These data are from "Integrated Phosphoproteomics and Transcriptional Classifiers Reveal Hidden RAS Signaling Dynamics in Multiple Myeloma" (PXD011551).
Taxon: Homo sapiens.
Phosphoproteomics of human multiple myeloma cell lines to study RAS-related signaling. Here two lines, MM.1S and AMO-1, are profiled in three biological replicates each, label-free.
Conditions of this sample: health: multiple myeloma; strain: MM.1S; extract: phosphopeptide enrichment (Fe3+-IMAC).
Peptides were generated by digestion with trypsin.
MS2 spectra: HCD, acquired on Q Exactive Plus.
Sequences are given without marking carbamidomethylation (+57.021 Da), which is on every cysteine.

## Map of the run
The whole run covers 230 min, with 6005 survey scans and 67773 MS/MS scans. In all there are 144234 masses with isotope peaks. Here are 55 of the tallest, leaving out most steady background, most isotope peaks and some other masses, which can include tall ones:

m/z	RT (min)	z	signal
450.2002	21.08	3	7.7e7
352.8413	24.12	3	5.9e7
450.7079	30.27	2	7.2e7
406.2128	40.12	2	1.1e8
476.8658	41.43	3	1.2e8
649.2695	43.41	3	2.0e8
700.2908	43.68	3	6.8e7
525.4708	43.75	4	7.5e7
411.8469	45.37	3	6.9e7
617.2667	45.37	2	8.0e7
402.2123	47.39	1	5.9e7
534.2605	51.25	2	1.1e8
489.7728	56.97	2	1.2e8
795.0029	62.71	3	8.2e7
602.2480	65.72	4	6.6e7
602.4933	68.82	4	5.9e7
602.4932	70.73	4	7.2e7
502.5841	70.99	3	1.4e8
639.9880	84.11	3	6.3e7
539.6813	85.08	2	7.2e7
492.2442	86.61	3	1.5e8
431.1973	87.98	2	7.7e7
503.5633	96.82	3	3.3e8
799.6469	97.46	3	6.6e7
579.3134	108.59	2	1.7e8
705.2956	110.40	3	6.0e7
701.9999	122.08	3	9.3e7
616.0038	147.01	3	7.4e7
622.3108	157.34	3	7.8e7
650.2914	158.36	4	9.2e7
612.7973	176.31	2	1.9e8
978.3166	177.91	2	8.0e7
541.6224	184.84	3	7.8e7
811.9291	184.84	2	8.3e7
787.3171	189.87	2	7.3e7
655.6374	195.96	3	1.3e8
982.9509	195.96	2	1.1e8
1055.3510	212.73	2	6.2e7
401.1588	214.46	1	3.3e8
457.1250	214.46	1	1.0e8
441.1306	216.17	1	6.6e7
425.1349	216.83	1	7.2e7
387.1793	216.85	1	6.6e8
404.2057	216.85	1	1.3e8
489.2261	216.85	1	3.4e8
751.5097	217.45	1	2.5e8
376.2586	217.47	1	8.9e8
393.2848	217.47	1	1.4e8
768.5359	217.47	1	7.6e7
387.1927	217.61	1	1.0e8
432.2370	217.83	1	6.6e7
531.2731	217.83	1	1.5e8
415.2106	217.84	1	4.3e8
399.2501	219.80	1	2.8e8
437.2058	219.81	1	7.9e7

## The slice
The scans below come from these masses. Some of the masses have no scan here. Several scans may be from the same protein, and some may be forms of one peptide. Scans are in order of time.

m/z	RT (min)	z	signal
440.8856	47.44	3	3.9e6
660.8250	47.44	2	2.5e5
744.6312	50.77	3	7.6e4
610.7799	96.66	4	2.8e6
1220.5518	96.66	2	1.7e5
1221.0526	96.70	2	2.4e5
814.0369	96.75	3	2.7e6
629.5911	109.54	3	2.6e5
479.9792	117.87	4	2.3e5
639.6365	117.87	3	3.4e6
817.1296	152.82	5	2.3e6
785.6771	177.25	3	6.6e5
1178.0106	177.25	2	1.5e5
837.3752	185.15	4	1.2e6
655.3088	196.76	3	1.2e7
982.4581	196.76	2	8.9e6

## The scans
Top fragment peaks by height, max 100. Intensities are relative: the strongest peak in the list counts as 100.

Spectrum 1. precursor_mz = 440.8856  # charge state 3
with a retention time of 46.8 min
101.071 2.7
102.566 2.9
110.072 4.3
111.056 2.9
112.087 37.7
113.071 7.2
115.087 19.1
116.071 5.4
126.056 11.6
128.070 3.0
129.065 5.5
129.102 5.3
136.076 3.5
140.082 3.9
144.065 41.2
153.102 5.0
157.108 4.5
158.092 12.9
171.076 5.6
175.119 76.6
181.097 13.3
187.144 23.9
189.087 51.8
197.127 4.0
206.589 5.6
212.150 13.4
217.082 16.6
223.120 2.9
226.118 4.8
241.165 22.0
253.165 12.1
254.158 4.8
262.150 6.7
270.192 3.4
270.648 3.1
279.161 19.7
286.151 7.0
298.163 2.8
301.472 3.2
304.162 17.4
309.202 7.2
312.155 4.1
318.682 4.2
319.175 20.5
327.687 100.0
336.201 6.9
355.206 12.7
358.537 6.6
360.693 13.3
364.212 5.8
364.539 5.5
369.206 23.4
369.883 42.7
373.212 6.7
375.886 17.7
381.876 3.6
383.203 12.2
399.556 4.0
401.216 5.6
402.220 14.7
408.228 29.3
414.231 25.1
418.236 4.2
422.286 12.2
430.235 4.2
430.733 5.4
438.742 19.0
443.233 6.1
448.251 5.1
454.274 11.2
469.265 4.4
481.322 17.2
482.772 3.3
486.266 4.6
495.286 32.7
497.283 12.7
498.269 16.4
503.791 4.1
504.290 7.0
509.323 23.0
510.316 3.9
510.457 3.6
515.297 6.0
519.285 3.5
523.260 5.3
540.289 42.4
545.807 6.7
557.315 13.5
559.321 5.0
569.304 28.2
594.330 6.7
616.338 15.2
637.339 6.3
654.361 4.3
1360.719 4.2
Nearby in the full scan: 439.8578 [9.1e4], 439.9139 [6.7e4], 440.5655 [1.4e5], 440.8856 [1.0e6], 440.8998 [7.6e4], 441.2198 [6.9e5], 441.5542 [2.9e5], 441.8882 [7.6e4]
Labelled peaks:
112.09	immonium R-NH3
157.11	y1-H2O
158.09	y1-NH3
175.12	y1
189.09	a2
217.08	b2
270.19	int(LR)
270.65	y4-NH3²⁺
279.16	y4²⁺
286.15	y2-H2O
304.16	y2
312.16	b3-H2O
318.68	y5-H2O²⁺
319.18	y5-NH3²⁺
327.69	y5²⁺
369.21	y6-H3PO4²⁺
383.20	int(PRE)
408.23	precursor-H3PO4³⁺
443.23	y3-NH3
486.27	b4
540.29	y4-NH3
557.32	y4
569.30	b5-H3PO4
637.34	y5-NH3
654.36	y5
Sequences that fit:
* DTLRT(ph)PPRER (99%)
Protein: Serine/arginine repetitive matrix protein 2 (SRRM2, Q9UQ35)

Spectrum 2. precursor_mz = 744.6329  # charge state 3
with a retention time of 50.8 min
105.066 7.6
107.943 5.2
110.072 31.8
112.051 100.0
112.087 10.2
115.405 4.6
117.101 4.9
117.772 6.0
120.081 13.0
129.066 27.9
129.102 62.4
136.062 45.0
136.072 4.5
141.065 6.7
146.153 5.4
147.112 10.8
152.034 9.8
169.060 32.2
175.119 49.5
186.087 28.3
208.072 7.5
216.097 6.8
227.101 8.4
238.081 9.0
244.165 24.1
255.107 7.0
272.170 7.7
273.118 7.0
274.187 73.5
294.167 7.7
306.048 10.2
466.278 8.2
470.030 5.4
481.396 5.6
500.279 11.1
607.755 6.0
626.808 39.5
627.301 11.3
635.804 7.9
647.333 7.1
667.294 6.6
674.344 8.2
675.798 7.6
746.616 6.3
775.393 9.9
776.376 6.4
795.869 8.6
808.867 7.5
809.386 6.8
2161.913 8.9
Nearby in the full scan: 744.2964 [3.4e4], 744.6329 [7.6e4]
Labelled peaks:
110.07	immonium H
112.09	immonium R-NH3
169.06	b2-NH3
175.12	y1
186.09	b2
255.11	b3-H2O
273.12	b3
274.19	y2
500.28	y4
626.81	y11-H3PO4²⁺
674.34	y6
675.80	y11²⁺
775.39	y7
Sequences that fit:
* GQSQTS(ph)PDHRS(ph)DTSSPEVR as its M+1 isotope (65%)
* GQSQT(ph)SPDHRS(ph)DTSSPEVR as its M+1 isotope (10%)
* GQSQT(ph)S(ph)PDHRSDTSSPEVR as its M+1 isotope (5%)
Protein: Serine/arginine repetitive matrix protein 2 (SRRM2, Q9UQ35)

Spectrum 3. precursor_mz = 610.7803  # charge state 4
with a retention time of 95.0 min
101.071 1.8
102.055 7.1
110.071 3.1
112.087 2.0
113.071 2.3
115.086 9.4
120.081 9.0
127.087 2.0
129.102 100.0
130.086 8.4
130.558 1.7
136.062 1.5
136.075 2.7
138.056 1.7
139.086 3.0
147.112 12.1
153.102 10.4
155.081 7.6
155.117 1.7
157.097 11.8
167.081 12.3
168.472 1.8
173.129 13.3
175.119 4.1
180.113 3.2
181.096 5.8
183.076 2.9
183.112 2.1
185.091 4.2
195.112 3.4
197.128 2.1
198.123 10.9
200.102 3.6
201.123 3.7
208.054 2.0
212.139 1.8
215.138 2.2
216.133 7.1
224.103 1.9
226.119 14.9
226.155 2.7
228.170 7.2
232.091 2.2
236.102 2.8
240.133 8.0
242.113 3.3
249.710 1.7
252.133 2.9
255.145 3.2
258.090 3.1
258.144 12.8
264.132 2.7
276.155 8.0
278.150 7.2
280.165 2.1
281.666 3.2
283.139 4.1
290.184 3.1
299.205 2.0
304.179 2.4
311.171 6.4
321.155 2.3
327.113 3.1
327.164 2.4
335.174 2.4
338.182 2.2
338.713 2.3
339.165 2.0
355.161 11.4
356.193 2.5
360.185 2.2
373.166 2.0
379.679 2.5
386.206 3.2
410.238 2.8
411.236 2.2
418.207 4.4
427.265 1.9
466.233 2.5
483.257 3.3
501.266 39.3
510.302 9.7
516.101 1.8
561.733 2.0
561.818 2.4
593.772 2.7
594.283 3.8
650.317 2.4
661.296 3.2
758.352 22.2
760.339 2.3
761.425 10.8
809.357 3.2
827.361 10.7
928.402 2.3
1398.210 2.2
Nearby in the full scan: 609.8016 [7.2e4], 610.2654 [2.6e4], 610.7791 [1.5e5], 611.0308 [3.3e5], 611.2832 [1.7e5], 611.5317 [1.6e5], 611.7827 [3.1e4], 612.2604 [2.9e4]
Labelled peaks:
101.07	immonium Q
102.06	immonium E
129.10	y1-H2O
130.09	y1-NH3
147.11	y1
224.10	int(GPS-H2O)
228.17	b2
232.09	int(SGS)
242.11	int(GPS)
252.13	int(PPG)
258.14	y2-H2O
276.16	y2
299.21	b3
304.18	b6-H3PO4²⁺
339.17	int(PGPS)
355.16	int(PQE)
360.19	int(SGSK)
379.68	y6²⁺
386.21	y3-H2O
410.24	b4-NH3
427.27	b4
483.26	y4-H2O
501.27	y4
510.30	b5-H3PO4
561.73	y9-H2O²⁺
650.32	y12-H3PO4²⁺
661.30	y5
758.35	y6
761.43	b8-H3PO4
Sequences that fit:
* VKAQT(ph)PPGPSLSGSKS(ph)PCPQEK (70%)
* VKAQT(ph)PPGPSLS(ph)GSKSPCPQEK (15%)
* VKAQT(ph)PPGPSLSGS(ph)KSPCPQEK (10%)
Protein: Serine/arginine repetitive matrix protein 2 (SRRM2, Q9UQ35)

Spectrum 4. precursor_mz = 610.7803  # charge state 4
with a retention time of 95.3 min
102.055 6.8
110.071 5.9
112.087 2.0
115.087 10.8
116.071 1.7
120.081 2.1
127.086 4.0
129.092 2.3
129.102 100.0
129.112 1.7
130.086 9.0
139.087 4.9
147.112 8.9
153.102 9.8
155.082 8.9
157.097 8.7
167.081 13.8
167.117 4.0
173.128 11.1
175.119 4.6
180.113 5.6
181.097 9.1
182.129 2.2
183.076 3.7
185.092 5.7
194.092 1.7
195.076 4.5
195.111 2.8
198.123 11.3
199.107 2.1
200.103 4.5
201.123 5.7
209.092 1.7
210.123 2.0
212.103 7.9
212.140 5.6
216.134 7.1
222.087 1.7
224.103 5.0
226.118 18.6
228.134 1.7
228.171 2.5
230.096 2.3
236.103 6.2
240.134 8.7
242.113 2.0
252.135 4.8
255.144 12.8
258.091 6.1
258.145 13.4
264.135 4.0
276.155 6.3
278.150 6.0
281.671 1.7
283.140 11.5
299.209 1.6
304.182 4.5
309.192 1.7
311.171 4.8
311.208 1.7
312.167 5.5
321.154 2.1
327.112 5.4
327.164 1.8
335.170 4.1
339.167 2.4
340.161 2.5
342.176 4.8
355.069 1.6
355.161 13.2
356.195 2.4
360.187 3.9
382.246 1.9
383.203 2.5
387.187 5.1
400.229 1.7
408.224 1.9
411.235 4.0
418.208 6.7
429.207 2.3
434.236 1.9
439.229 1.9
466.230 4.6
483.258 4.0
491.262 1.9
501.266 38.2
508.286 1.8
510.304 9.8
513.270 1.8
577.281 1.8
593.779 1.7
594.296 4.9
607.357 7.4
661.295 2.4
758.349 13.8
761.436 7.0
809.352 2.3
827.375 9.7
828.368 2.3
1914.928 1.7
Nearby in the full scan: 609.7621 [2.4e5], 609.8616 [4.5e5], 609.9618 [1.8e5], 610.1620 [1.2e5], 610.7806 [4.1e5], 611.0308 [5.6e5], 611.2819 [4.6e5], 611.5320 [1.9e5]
Labelled peaks:
102.06	immonium E
129.10	y1-H2O
130.09	y1-NH3
147.11	y1
224.10	int(GPS-H2O)
228.17	b2
242.11	int(GPS)
252.14	int(PPG)
258.15	y2-H2O
276.16	y2
299.21	b3
304.18	b6-H3PO4²⁺
339.17	int(PGPS)
355.16	int(PQE)
360.19	int(SGSK)
387.19	y3-NH3
483.26	y4-H2O
501.27	y4
510.30	b5-H3PO4
593.78	y11-H3PO4²⁺
607.36	b6-H3PO4
661.30	y5
758.35	y6
761.44	b8-H3PO4
827.38	y7-H3PO4
Sequences that fit:
* VKAQT(ph)PPGPSLSGSKS(ph)PCPQEK (75%)
* VKAQT(ph)PPGPSLS(ph)GSKSPCPQEK (15%)
* VKAQT(ph)PPGPSLSGS(ph)KSPCPQEK (5%)
Protein: Serine/arginine repetitive matrix protein 2 (SRRM2, Q9UQ35)

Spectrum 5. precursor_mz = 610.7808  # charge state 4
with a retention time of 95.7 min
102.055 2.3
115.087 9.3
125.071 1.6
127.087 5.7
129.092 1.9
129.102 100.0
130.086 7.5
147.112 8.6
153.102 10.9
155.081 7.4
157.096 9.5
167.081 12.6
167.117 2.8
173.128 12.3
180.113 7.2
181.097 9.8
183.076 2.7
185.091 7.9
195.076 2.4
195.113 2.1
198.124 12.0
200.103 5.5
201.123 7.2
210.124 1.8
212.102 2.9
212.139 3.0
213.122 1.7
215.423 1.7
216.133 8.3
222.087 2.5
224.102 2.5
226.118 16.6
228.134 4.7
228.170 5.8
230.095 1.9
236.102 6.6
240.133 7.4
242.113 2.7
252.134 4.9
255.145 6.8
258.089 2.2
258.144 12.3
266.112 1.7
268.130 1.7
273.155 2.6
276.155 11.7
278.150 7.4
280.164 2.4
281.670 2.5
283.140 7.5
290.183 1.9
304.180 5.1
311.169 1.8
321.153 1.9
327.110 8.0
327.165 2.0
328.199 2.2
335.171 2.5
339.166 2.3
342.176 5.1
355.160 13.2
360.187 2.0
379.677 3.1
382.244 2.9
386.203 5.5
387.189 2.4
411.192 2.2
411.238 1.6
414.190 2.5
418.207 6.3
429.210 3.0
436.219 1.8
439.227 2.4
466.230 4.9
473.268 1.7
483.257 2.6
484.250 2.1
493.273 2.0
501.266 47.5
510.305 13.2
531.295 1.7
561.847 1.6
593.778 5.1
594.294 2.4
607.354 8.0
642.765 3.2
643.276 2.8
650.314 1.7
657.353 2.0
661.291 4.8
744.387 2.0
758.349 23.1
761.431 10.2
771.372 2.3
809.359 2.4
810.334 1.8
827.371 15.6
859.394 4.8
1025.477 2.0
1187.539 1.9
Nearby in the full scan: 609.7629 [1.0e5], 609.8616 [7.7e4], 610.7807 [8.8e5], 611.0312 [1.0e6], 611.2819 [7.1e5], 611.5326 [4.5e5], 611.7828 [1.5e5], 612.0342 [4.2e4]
Labelled peaks:
102.06	immonium E
129.10	y1-H2O
130.09	y1-NH3
147.11	y1
224.10	int(GPS-H2O)
228.17	b2
242.11	int(GPS)
252.13	int(PPG)
255.15	int(GSK-H2O)
258.14	y2-H2O
273.16	int(GSK)
276.16	y2
304.18	b6-H3PO4²⁺
328.20	int(KAQ)
339.17	int(PGPS)
355.16	int(PQE)
360.19	int(SGSK)
379.68	y6²⁺
386.20	y3-H2O
387.19	y3-NH3
414.19	y7-H3PO4²⁺
436.22	int(PPGPS)
483.26	y4-H2O
501.27	y4
510.31	b5-H3PO4
593.78	y11-H3PO4²⁺
607.35	b6-H3PO4
642.77	y11²⁺
650.31	y12-H3PO4²⁺
661.29	y5
758.35	y6
761.43	b8-H3PO4
827.37	y7-H3PO4
1025.48	b10-H2O
Sequences that fit:
* VKAQT(ph)PPGPSLSGSKS(ph)PCPQEK (95%)
Protein: Serine/arginine repetitive matrix protein 2 (SRRM2, Q9UQ35)

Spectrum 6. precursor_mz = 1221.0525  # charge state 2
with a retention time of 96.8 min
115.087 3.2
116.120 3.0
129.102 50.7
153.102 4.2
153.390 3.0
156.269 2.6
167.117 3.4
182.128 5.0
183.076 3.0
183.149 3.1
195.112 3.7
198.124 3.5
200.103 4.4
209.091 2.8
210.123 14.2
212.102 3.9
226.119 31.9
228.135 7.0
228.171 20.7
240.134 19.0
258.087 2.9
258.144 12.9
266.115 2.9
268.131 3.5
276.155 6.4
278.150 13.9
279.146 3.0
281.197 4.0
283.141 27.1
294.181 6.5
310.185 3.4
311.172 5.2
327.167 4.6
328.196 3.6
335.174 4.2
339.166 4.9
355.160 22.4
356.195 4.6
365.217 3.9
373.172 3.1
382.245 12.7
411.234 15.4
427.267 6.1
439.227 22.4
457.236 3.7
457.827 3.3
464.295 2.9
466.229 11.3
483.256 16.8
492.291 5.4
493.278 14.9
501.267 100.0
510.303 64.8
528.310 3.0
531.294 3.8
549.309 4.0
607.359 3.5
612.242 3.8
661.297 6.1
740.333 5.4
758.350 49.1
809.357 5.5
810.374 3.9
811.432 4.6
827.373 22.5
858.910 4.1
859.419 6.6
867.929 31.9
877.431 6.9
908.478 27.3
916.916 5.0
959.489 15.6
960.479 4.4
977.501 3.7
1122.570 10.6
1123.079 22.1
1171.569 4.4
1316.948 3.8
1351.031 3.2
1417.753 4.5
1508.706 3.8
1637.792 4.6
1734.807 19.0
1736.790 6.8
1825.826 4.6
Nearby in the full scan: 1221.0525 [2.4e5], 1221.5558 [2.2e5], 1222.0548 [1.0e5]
Labelled peaks:
129.10	y1-H2O
167.12	int(PP-CO)
195.11	int(PP)
198.12	int(PQ-CO)
200.10	int(AQ)
226.12	int(PQ)
228.17	b2
258.14	y2-H2O
276.16	y2
281.20	b3-H2O
328.20	int(KAQ)
339.17	int(PGPS)
355.16	int(PQE)
427.27	b4
483.26	y4-H2O
501.27	y4
510.30	b5-H3PO4
607.36	b6-H3PO4
612.24	int(PCPQE)
661.30	y5
740.33	y6-H2O
758.35	y6
827.37	y7-H3PO4
867.93	y17-H3PO4²⁺
916.92	y17²⁺
1171.57	precursor-H3PO4²⁺
1637.79	y16-H3PO4
Sequences that fit:
* VKAQT(ph)PPGPSLSGSKS(ph)PCPQEK as its M+1 isotope (85%)
Protein: Serine/arginine repetitive matrix protein 2 (SRRM2, Q9UQ35)

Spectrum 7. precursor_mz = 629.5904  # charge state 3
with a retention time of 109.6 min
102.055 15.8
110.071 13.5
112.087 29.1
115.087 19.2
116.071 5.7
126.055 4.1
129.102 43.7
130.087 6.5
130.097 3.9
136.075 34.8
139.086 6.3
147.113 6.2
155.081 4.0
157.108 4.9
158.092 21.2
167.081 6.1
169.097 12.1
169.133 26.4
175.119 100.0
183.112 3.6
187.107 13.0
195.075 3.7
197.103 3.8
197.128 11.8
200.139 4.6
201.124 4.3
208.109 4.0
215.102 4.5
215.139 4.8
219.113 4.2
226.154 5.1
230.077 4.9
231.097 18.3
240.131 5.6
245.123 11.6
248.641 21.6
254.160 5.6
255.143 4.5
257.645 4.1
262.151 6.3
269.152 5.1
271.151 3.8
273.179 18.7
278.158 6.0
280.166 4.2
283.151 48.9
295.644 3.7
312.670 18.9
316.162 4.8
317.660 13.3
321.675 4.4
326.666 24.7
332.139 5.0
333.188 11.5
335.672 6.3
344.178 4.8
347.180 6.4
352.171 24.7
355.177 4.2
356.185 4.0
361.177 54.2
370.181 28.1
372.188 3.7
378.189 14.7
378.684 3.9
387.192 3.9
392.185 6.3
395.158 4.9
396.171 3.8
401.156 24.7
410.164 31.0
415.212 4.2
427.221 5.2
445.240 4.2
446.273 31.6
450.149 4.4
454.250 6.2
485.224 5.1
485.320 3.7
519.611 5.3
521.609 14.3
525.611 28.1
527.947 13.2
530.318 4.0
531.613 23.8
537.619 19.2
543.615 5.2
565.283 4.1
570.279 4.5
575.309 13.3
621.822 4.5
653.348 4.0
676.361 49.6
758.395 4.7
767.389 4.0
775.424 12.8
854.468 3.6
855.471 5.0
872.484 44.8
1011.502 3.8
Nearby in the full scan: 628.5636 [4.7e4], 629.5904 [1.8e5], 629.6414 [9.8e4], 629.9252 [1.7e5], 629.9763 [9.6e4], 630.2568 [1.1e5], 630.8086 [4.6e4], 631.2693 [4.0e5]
Labelled peaks:
102.06	immonium E
112.09	immonium R-NH3
157.11	y1-H2O
158.09	y1-NH3
175.12	y1
245.12	y2-NH3
248.64	b5-H3PO4²⁺
262.15	y2
271.15	b3
316.16	y3-NH3
332.14	b6-H3PO4²⁺
333.19	y3
427.22	int(PVTE)
446.27	y4
575.31	y5
676.36	y6
775.42	y7
854.47	y8-H2O
872.48	y8
Sequences that fit:
* GGRS(ph)RS(ph)SS(ph)PVTELASR (65%)
* GGRS(ph)RSS(ph)S(ph)PVTELASR (15%)
* GGRSRS(ph)S(ph)S(ph)PVTELASR (10%)
* GGRS(ph)RS(ph)S(ph)SPVTELASR (5%)
Protein: Serine/arginine repetitive matrix protein 2 (SRRM2, Q9UQ35)

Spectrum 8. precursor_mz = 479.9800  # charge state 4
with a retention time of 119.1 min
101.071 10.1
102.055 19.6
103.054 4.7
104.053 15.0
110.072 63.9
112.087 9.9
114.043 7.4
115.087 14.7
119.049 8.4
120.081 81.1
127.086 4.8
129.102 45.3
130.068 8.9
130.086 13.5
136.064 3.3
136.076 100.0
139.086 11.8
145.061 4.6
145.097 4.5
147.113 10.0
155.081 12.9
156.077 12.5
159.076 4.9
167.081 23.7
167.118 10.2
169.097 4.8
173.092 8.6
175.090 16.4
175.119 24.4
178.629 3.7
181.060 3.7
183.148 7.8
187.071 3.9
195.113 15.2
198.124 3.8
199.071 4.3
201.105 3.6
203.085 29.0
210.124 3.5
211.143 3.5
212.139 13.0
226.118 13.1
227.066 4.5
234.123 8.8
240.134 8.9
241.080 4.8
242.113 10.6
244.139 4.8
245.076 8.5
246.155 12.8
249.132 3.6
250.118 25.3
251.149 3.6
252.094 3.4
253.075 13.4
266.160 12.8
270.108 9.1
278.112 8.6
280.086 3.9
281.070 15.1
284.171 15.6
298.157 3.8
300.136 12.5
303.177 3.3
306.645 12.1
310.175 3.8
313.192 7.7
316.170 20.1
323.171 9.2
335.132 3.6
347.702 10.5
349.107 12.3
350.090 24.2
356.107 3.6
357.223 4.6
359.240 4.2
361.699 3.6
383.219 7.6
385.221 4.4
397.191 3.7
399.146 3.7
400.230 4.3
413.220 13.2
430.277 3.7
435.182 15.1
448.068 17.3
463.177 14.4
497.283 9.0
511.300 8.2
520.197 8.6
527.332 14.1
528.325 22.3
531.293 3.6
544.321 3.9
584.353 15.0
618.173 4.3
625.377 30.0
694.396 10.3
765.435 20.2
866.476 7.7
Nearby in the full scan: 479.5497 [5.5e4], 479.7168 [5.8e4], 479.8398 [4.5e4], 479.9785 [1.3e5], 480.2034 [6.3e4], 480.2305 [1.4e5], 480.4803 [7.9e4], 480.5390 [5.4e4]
Labelled peaks:
101.07	immonium Q
102.06	immonium E
104.05	immonium M
112.09	immonium R-NH3
129.10	y1-H2O
130.09	y1-NH3
147.11	y1
175.09	a2
203.09	b2
298.16	b3-H2O
313.19	y5²⁺
316.17	b3
347.70	y6-H3PO4²⁺
383.22	y7-H3PO4²⁺
413.22	b4
511.30	y4-NH3
528.33	y4
625.38	y5
694.40	y6-H3PO4
765.44	y7-H3PO4
866.48	y8-H3PO4
Sequences that fit:
* MALPPQEDATAS(ph)PPRQK (99%)
Protein: Serine/arginine repetitive matrix protein 2 (SRRM2, Q9UQ35)

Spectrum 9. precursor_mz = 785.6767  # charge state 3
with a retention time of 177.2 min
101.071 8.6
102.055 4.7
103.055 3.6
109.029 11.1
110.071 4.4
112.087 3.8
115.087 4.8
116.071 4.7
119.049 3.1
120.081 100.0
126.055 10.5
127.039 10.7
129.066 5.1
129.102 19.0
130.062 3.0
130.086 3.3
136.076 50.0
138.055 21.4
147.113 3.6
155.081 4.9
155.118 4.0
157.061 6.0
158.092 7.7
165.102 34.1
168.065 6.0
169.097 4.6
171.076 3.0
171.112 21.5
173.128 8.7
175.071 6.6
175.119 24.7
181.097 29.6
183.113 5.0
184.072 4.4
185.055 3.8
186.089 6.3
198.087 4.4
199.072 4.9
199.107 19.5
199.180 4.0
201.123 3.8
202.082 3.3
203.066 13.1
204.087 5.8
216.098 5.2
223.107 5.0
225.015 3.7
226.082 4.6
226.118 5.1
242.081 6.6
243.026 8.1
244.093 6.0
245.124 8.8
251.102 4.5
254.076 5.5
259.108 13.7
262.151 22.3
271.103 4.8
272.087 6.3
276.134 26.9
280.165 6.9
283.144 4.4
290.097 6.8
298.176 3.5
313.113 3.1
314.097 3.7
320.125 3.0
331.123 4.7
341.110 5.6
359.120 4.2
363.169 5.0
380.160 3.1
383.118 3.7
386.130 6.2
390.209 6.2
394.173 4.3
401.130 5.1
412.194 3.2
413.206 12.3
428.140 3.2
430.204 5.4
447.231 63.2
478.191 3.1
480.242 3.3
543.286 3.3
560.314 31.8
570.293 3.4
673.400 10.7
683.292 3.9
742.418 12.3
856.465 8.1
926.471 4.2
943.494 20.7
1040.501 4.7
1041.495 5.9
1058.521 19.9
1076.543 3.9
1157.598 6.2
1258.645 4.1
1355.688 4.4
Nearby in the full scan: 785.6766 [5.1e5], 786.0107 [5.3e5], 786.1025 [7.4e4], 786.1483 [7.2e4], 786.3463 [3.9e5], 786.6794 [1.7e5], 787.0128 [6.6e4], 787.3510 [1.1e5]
Labelled peaks:
101.07	immonium Q
112.09	immonium R-NH3
120.08	immonium F
136.08	immonium Y
157.06	int(SS-H2O)
158.09	y1-NH3
171.11	int(LG)
173.13	int(TV-CO)
175.07	int(SS)
175.12	y1
181.10	int(PT-H2O)
183.11	int(TV-H2O)
184.07	int(SN-H2O)
185.06	int(SD-H2O)
198.09	int(QS-H2O)
199.11	int(PT)
201.12	int(TV)
202.08	int(SN)
203.07	int(SD)
216.10	int(QS)
223.11	int(SY-CO)
245.12	y2-NH3
251.10	int(SY)
259.11	b2-NH3
262.15	y2
272.09	int(SDS-H2O)
276.13	b2
280.17	int(PTV-H2O)
290.10	int(SDS)
298.18	int(PTV)
313.11	int(QSD-H2O)
331.12	int(QSD)
363.17	b3
390.21	y3
394.17	int(S(ph)LL)
430.20	y4-NH3
447.23	y4
478.19	b4
543.29	y5-NH3
560.31	y5
673.40	y6
742.42	y7-H3PO4
856.47	y8-H3PO4
943.49	y9-H3PO4
1058.52	y10-H3PO4
1157.60	y11-H3PO4
1258.65	y12-H3PO4
1355.69	y13-H3PO4
Sequences that fit:
* FQSDSSSYPTVDSNS(ph)LLGQSR (98%)
Protein: Serine/arginine repetitive matrix protein 2 (SRRM2, Q9UQ35)

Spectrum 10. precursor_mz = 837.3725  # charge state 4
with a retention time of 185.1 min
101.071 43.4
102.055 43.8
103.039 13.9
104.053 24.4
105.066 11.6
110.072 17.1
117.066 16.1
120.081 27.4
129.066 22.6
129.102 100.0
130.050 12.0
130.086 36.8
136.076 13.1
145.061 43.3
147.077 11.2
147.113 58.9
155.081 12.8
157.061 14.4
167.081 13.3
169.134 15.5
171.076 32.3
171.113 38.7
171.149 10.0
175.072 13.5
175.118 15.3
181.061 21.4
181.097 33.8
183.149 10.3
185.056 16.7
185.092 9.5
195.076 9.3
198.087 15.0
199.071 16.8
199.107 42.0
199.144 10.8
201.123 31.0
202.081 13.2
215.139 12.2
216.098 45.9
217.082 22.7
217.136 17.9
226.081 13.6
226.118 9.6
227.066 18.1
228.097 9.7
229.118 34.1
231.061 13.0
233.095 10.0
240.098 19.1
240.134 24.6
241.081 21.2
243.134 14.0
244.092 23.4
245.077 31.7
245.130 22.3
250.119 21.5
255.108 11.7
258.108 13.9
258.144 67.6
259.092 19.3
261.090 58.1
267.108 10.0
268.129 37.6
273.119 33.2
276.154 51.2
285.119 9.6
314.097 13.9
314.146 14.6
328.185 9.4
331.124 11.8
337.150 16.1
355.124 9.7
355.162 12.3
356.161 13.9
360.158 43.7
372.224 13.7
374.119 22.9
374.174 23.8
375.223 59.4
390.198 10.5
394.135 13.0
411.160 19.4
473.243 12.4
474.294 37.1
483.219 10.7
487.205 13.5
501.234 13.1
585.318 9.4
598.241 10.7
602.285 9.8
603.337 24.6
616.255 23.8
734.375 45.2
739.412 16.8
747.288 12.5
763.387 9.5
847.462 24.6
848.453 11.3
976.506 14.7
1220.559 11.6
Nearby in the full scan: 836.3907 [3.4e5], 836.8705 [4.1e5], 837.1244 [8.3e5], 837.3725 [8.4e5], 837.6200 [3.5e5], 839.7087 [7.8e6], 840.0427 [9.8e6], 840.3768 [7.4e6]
Labelled peaks:
101.07	immonium Q
102.06	immonium E
104.05	immonium M
117.07	a2
129.10	y1-H2O
130.09	y1-NH3
145.06	b2
147.11	y1
198.09	b3-H2O
216.10	b3
255.11	b4-H2O
258.14	y2-H2O
273.12	b4
276.15	y2
328.19	int(EVV)
331.12	int(SQD)
356.16	int(ELM-H2O)
360.16	b5
374.12	int(DEE)
374.17	int(ELM)
375.22	y3
473.24	int(LMEV)
474.29	y4
487.21	int(DEEL)
585.32	y5-H2O
602.29	y10-NH3²⁺
603.34	y5
616.26	int(PTSSQD)
734.38	y6
747.29	b15-H2O²⁺
847.46	y7
976.51	y8
1220.56	y10
Sequences that fit:
* SGAGSS(ph)PETKEQNSALPTSSQDEELMEVVEK as its M+2 isotope (45%)
* SGAGSSPETKEQNS(ph)ALPTSSQDEELMEVVEK as its M+2 isotope (10%)
* SGAGSSPET(ph)KEQN(deam)SALPTSSQDEELMEVVEK as its M+1 isotope (10%)
* SGAGSSPET(ph)KEQNSALPTSSQDEELMEVVEK as its M+2 isotope (5%)
Protein: Serine/arginine repetitive matrix protein 2 (SRRM2, Q9UQ35), if the peptide is right

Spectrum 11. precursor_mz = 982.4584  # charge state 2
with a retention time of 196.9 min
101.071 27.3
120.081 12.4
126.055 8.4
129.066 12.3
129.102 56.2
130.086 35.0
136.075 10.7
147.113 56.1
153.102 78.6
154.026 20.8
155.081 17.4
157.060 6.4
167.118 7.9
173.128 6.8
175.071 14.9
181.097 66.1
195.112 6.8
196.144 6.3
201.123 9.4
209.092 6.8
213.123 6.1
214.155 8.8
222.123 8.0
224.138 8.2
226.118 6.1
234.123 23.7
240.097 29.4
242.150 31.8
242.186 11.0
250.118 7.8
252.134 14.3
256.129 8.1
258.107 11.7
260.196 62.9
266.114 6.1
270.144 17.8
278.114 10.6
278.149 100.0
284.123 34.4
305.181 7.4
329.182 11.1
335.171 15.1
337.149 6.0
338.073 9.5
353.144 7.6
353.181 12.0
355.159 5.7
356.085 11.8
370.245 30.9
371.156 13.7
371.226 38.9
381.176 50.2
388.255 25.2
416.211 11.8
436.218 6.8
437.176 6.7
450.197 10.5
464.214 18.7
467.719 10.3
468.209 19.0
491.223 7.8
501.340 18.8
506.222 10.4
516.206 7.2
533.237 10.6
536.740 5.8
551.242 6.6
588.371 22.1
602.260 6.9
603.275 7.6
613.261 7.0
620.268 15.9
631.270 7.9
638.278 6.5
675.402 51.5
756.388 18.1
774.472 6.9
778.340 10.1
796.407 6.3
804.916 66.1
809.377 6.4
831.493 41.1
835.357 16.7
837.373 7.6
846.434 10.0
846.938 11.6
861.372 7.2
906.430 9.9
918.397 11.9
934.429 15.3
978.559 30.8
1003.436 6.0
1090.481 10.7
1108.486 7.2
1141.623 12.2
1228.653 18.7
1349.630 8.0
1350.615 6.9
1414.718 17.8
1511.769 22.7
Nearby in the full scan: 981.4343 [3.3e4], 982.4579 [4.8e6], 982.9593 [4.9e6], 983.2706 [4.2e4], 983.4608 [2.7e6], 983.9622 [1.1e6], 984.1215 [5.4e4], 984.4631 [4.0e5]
Labelled peaks:
101.07	immonium Q
120.08	immonium F
129.10	y1-H2O
130.09	y1-NH3
136.08	immonium Y
147.11	y1
157.06	b2-H2O
175.07	b2
242.19	y2-H2O
252.13	int(PPG)
258.11	b3-H3PO4
260.20	y2
266.11	int(PGE-H2O)
284.12	int(PGE)
329.18	int(SLQ)
338.07	b3-H2O
355.16	b4-H3PO4
356.09	b3
370.25	y3-H2O
371.16	int(PGES)
371.23	y3-NH3
381.18	int(PPGE)
388.26	y3
416.21	int(SSLQ)
468.21	int(PPGES)
501.34	y4
588.37	y5
631.27	int(PPGESY)
638.28	b7-H3PO4
675.40	y6
756.39	y14²⁺
774.47	y7
796.41	y15-NH3²⁺
804.92	y15²⁺
831.49	y8
846.43	y16-H3PO4²⁺
846.94	y16-H3PO4²⁺ iso1
978.56	y9
1141.62	y10
1228.65	y11
1414.72	y13
1511.77	y14
Sequences that fit:
* SST(ph)PPGESYFGVSSLQLK (95%)
Protein: Serine/arginine repetitive matrix protein 2 (SRRM2, Q9UQ35)

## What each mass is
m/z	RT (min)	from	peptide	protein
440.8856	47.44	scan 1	DTLRT(ph)PPRER	SRRM2
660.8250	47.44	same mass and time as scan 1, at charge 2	DTLRT(ph)PPRER	SRRM2
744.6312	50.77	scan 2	GQSQTS(ph)PDHRS(ph)DTSSPEVR as its M+1 isotope (site uncertain)	SRRM2
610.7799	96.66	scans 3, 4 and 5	VKAQT(ph)PPGPSLSGSKS(ph)PCPQEK	SRRM2
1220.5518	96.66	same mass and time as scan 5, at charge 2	VKAQT(ph)PPGPSLSGSKS(ph)PCPQEK	SRRM2
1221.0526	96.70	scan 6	VKAQT(ph)PPGPSLSGSKS(ph)PCPQEK as its M+1 isotope	SRRM2
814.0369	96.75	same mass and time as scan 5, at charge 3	VKAQT(ph)PPGPSLSGSKS(ph)PCPQEK	SRRM2
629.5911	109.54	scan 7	GGRS(ph)RS(ph)SS(ph)PVTELASR (site uncertain)	SRRM2
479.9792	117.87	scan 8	MALPPQEDATAS(ph)PPRQK	SRRM2
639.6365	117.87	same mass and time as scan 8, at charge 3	MALPPQEDATAS(ph)PPRQK	SRRM2
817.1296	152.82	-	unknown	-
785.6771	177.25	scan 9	FQSDSSSYPTVDSNS(ph)LLGQSR	SRRM2
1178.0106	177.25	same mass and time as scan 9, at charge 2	FQSDSSSYPTVDSNS(ph)LLGQSR	SRRM2
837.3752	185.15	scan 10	SGAGSS(ph)PETKEQNSALPTSSQDEELMEVVEK as its M+2 isotope (only a guess)	SRRM2, if the peptide is right
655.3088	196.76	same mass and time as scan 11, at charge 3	SST(ph)PPGESYFGVSSLQLK	SRRM2
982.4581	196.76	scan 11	SST(ph)PPGESYFGVSSLQLK	SRRM2

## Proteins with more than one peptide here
- Scans 1, 2, 3, 4, 5, 6, 7, 8, 9 and 11: 7 peptides of Serine/arginine repetitive matrix protein 2 (SRRM2, Q9UQ35). These scans cover residues 999-1020, 1041-1077, 1096-1111, 1138-1158, 1168-1184 and 1204-1213 of its 2752 residues. Scan 10 may belong here too.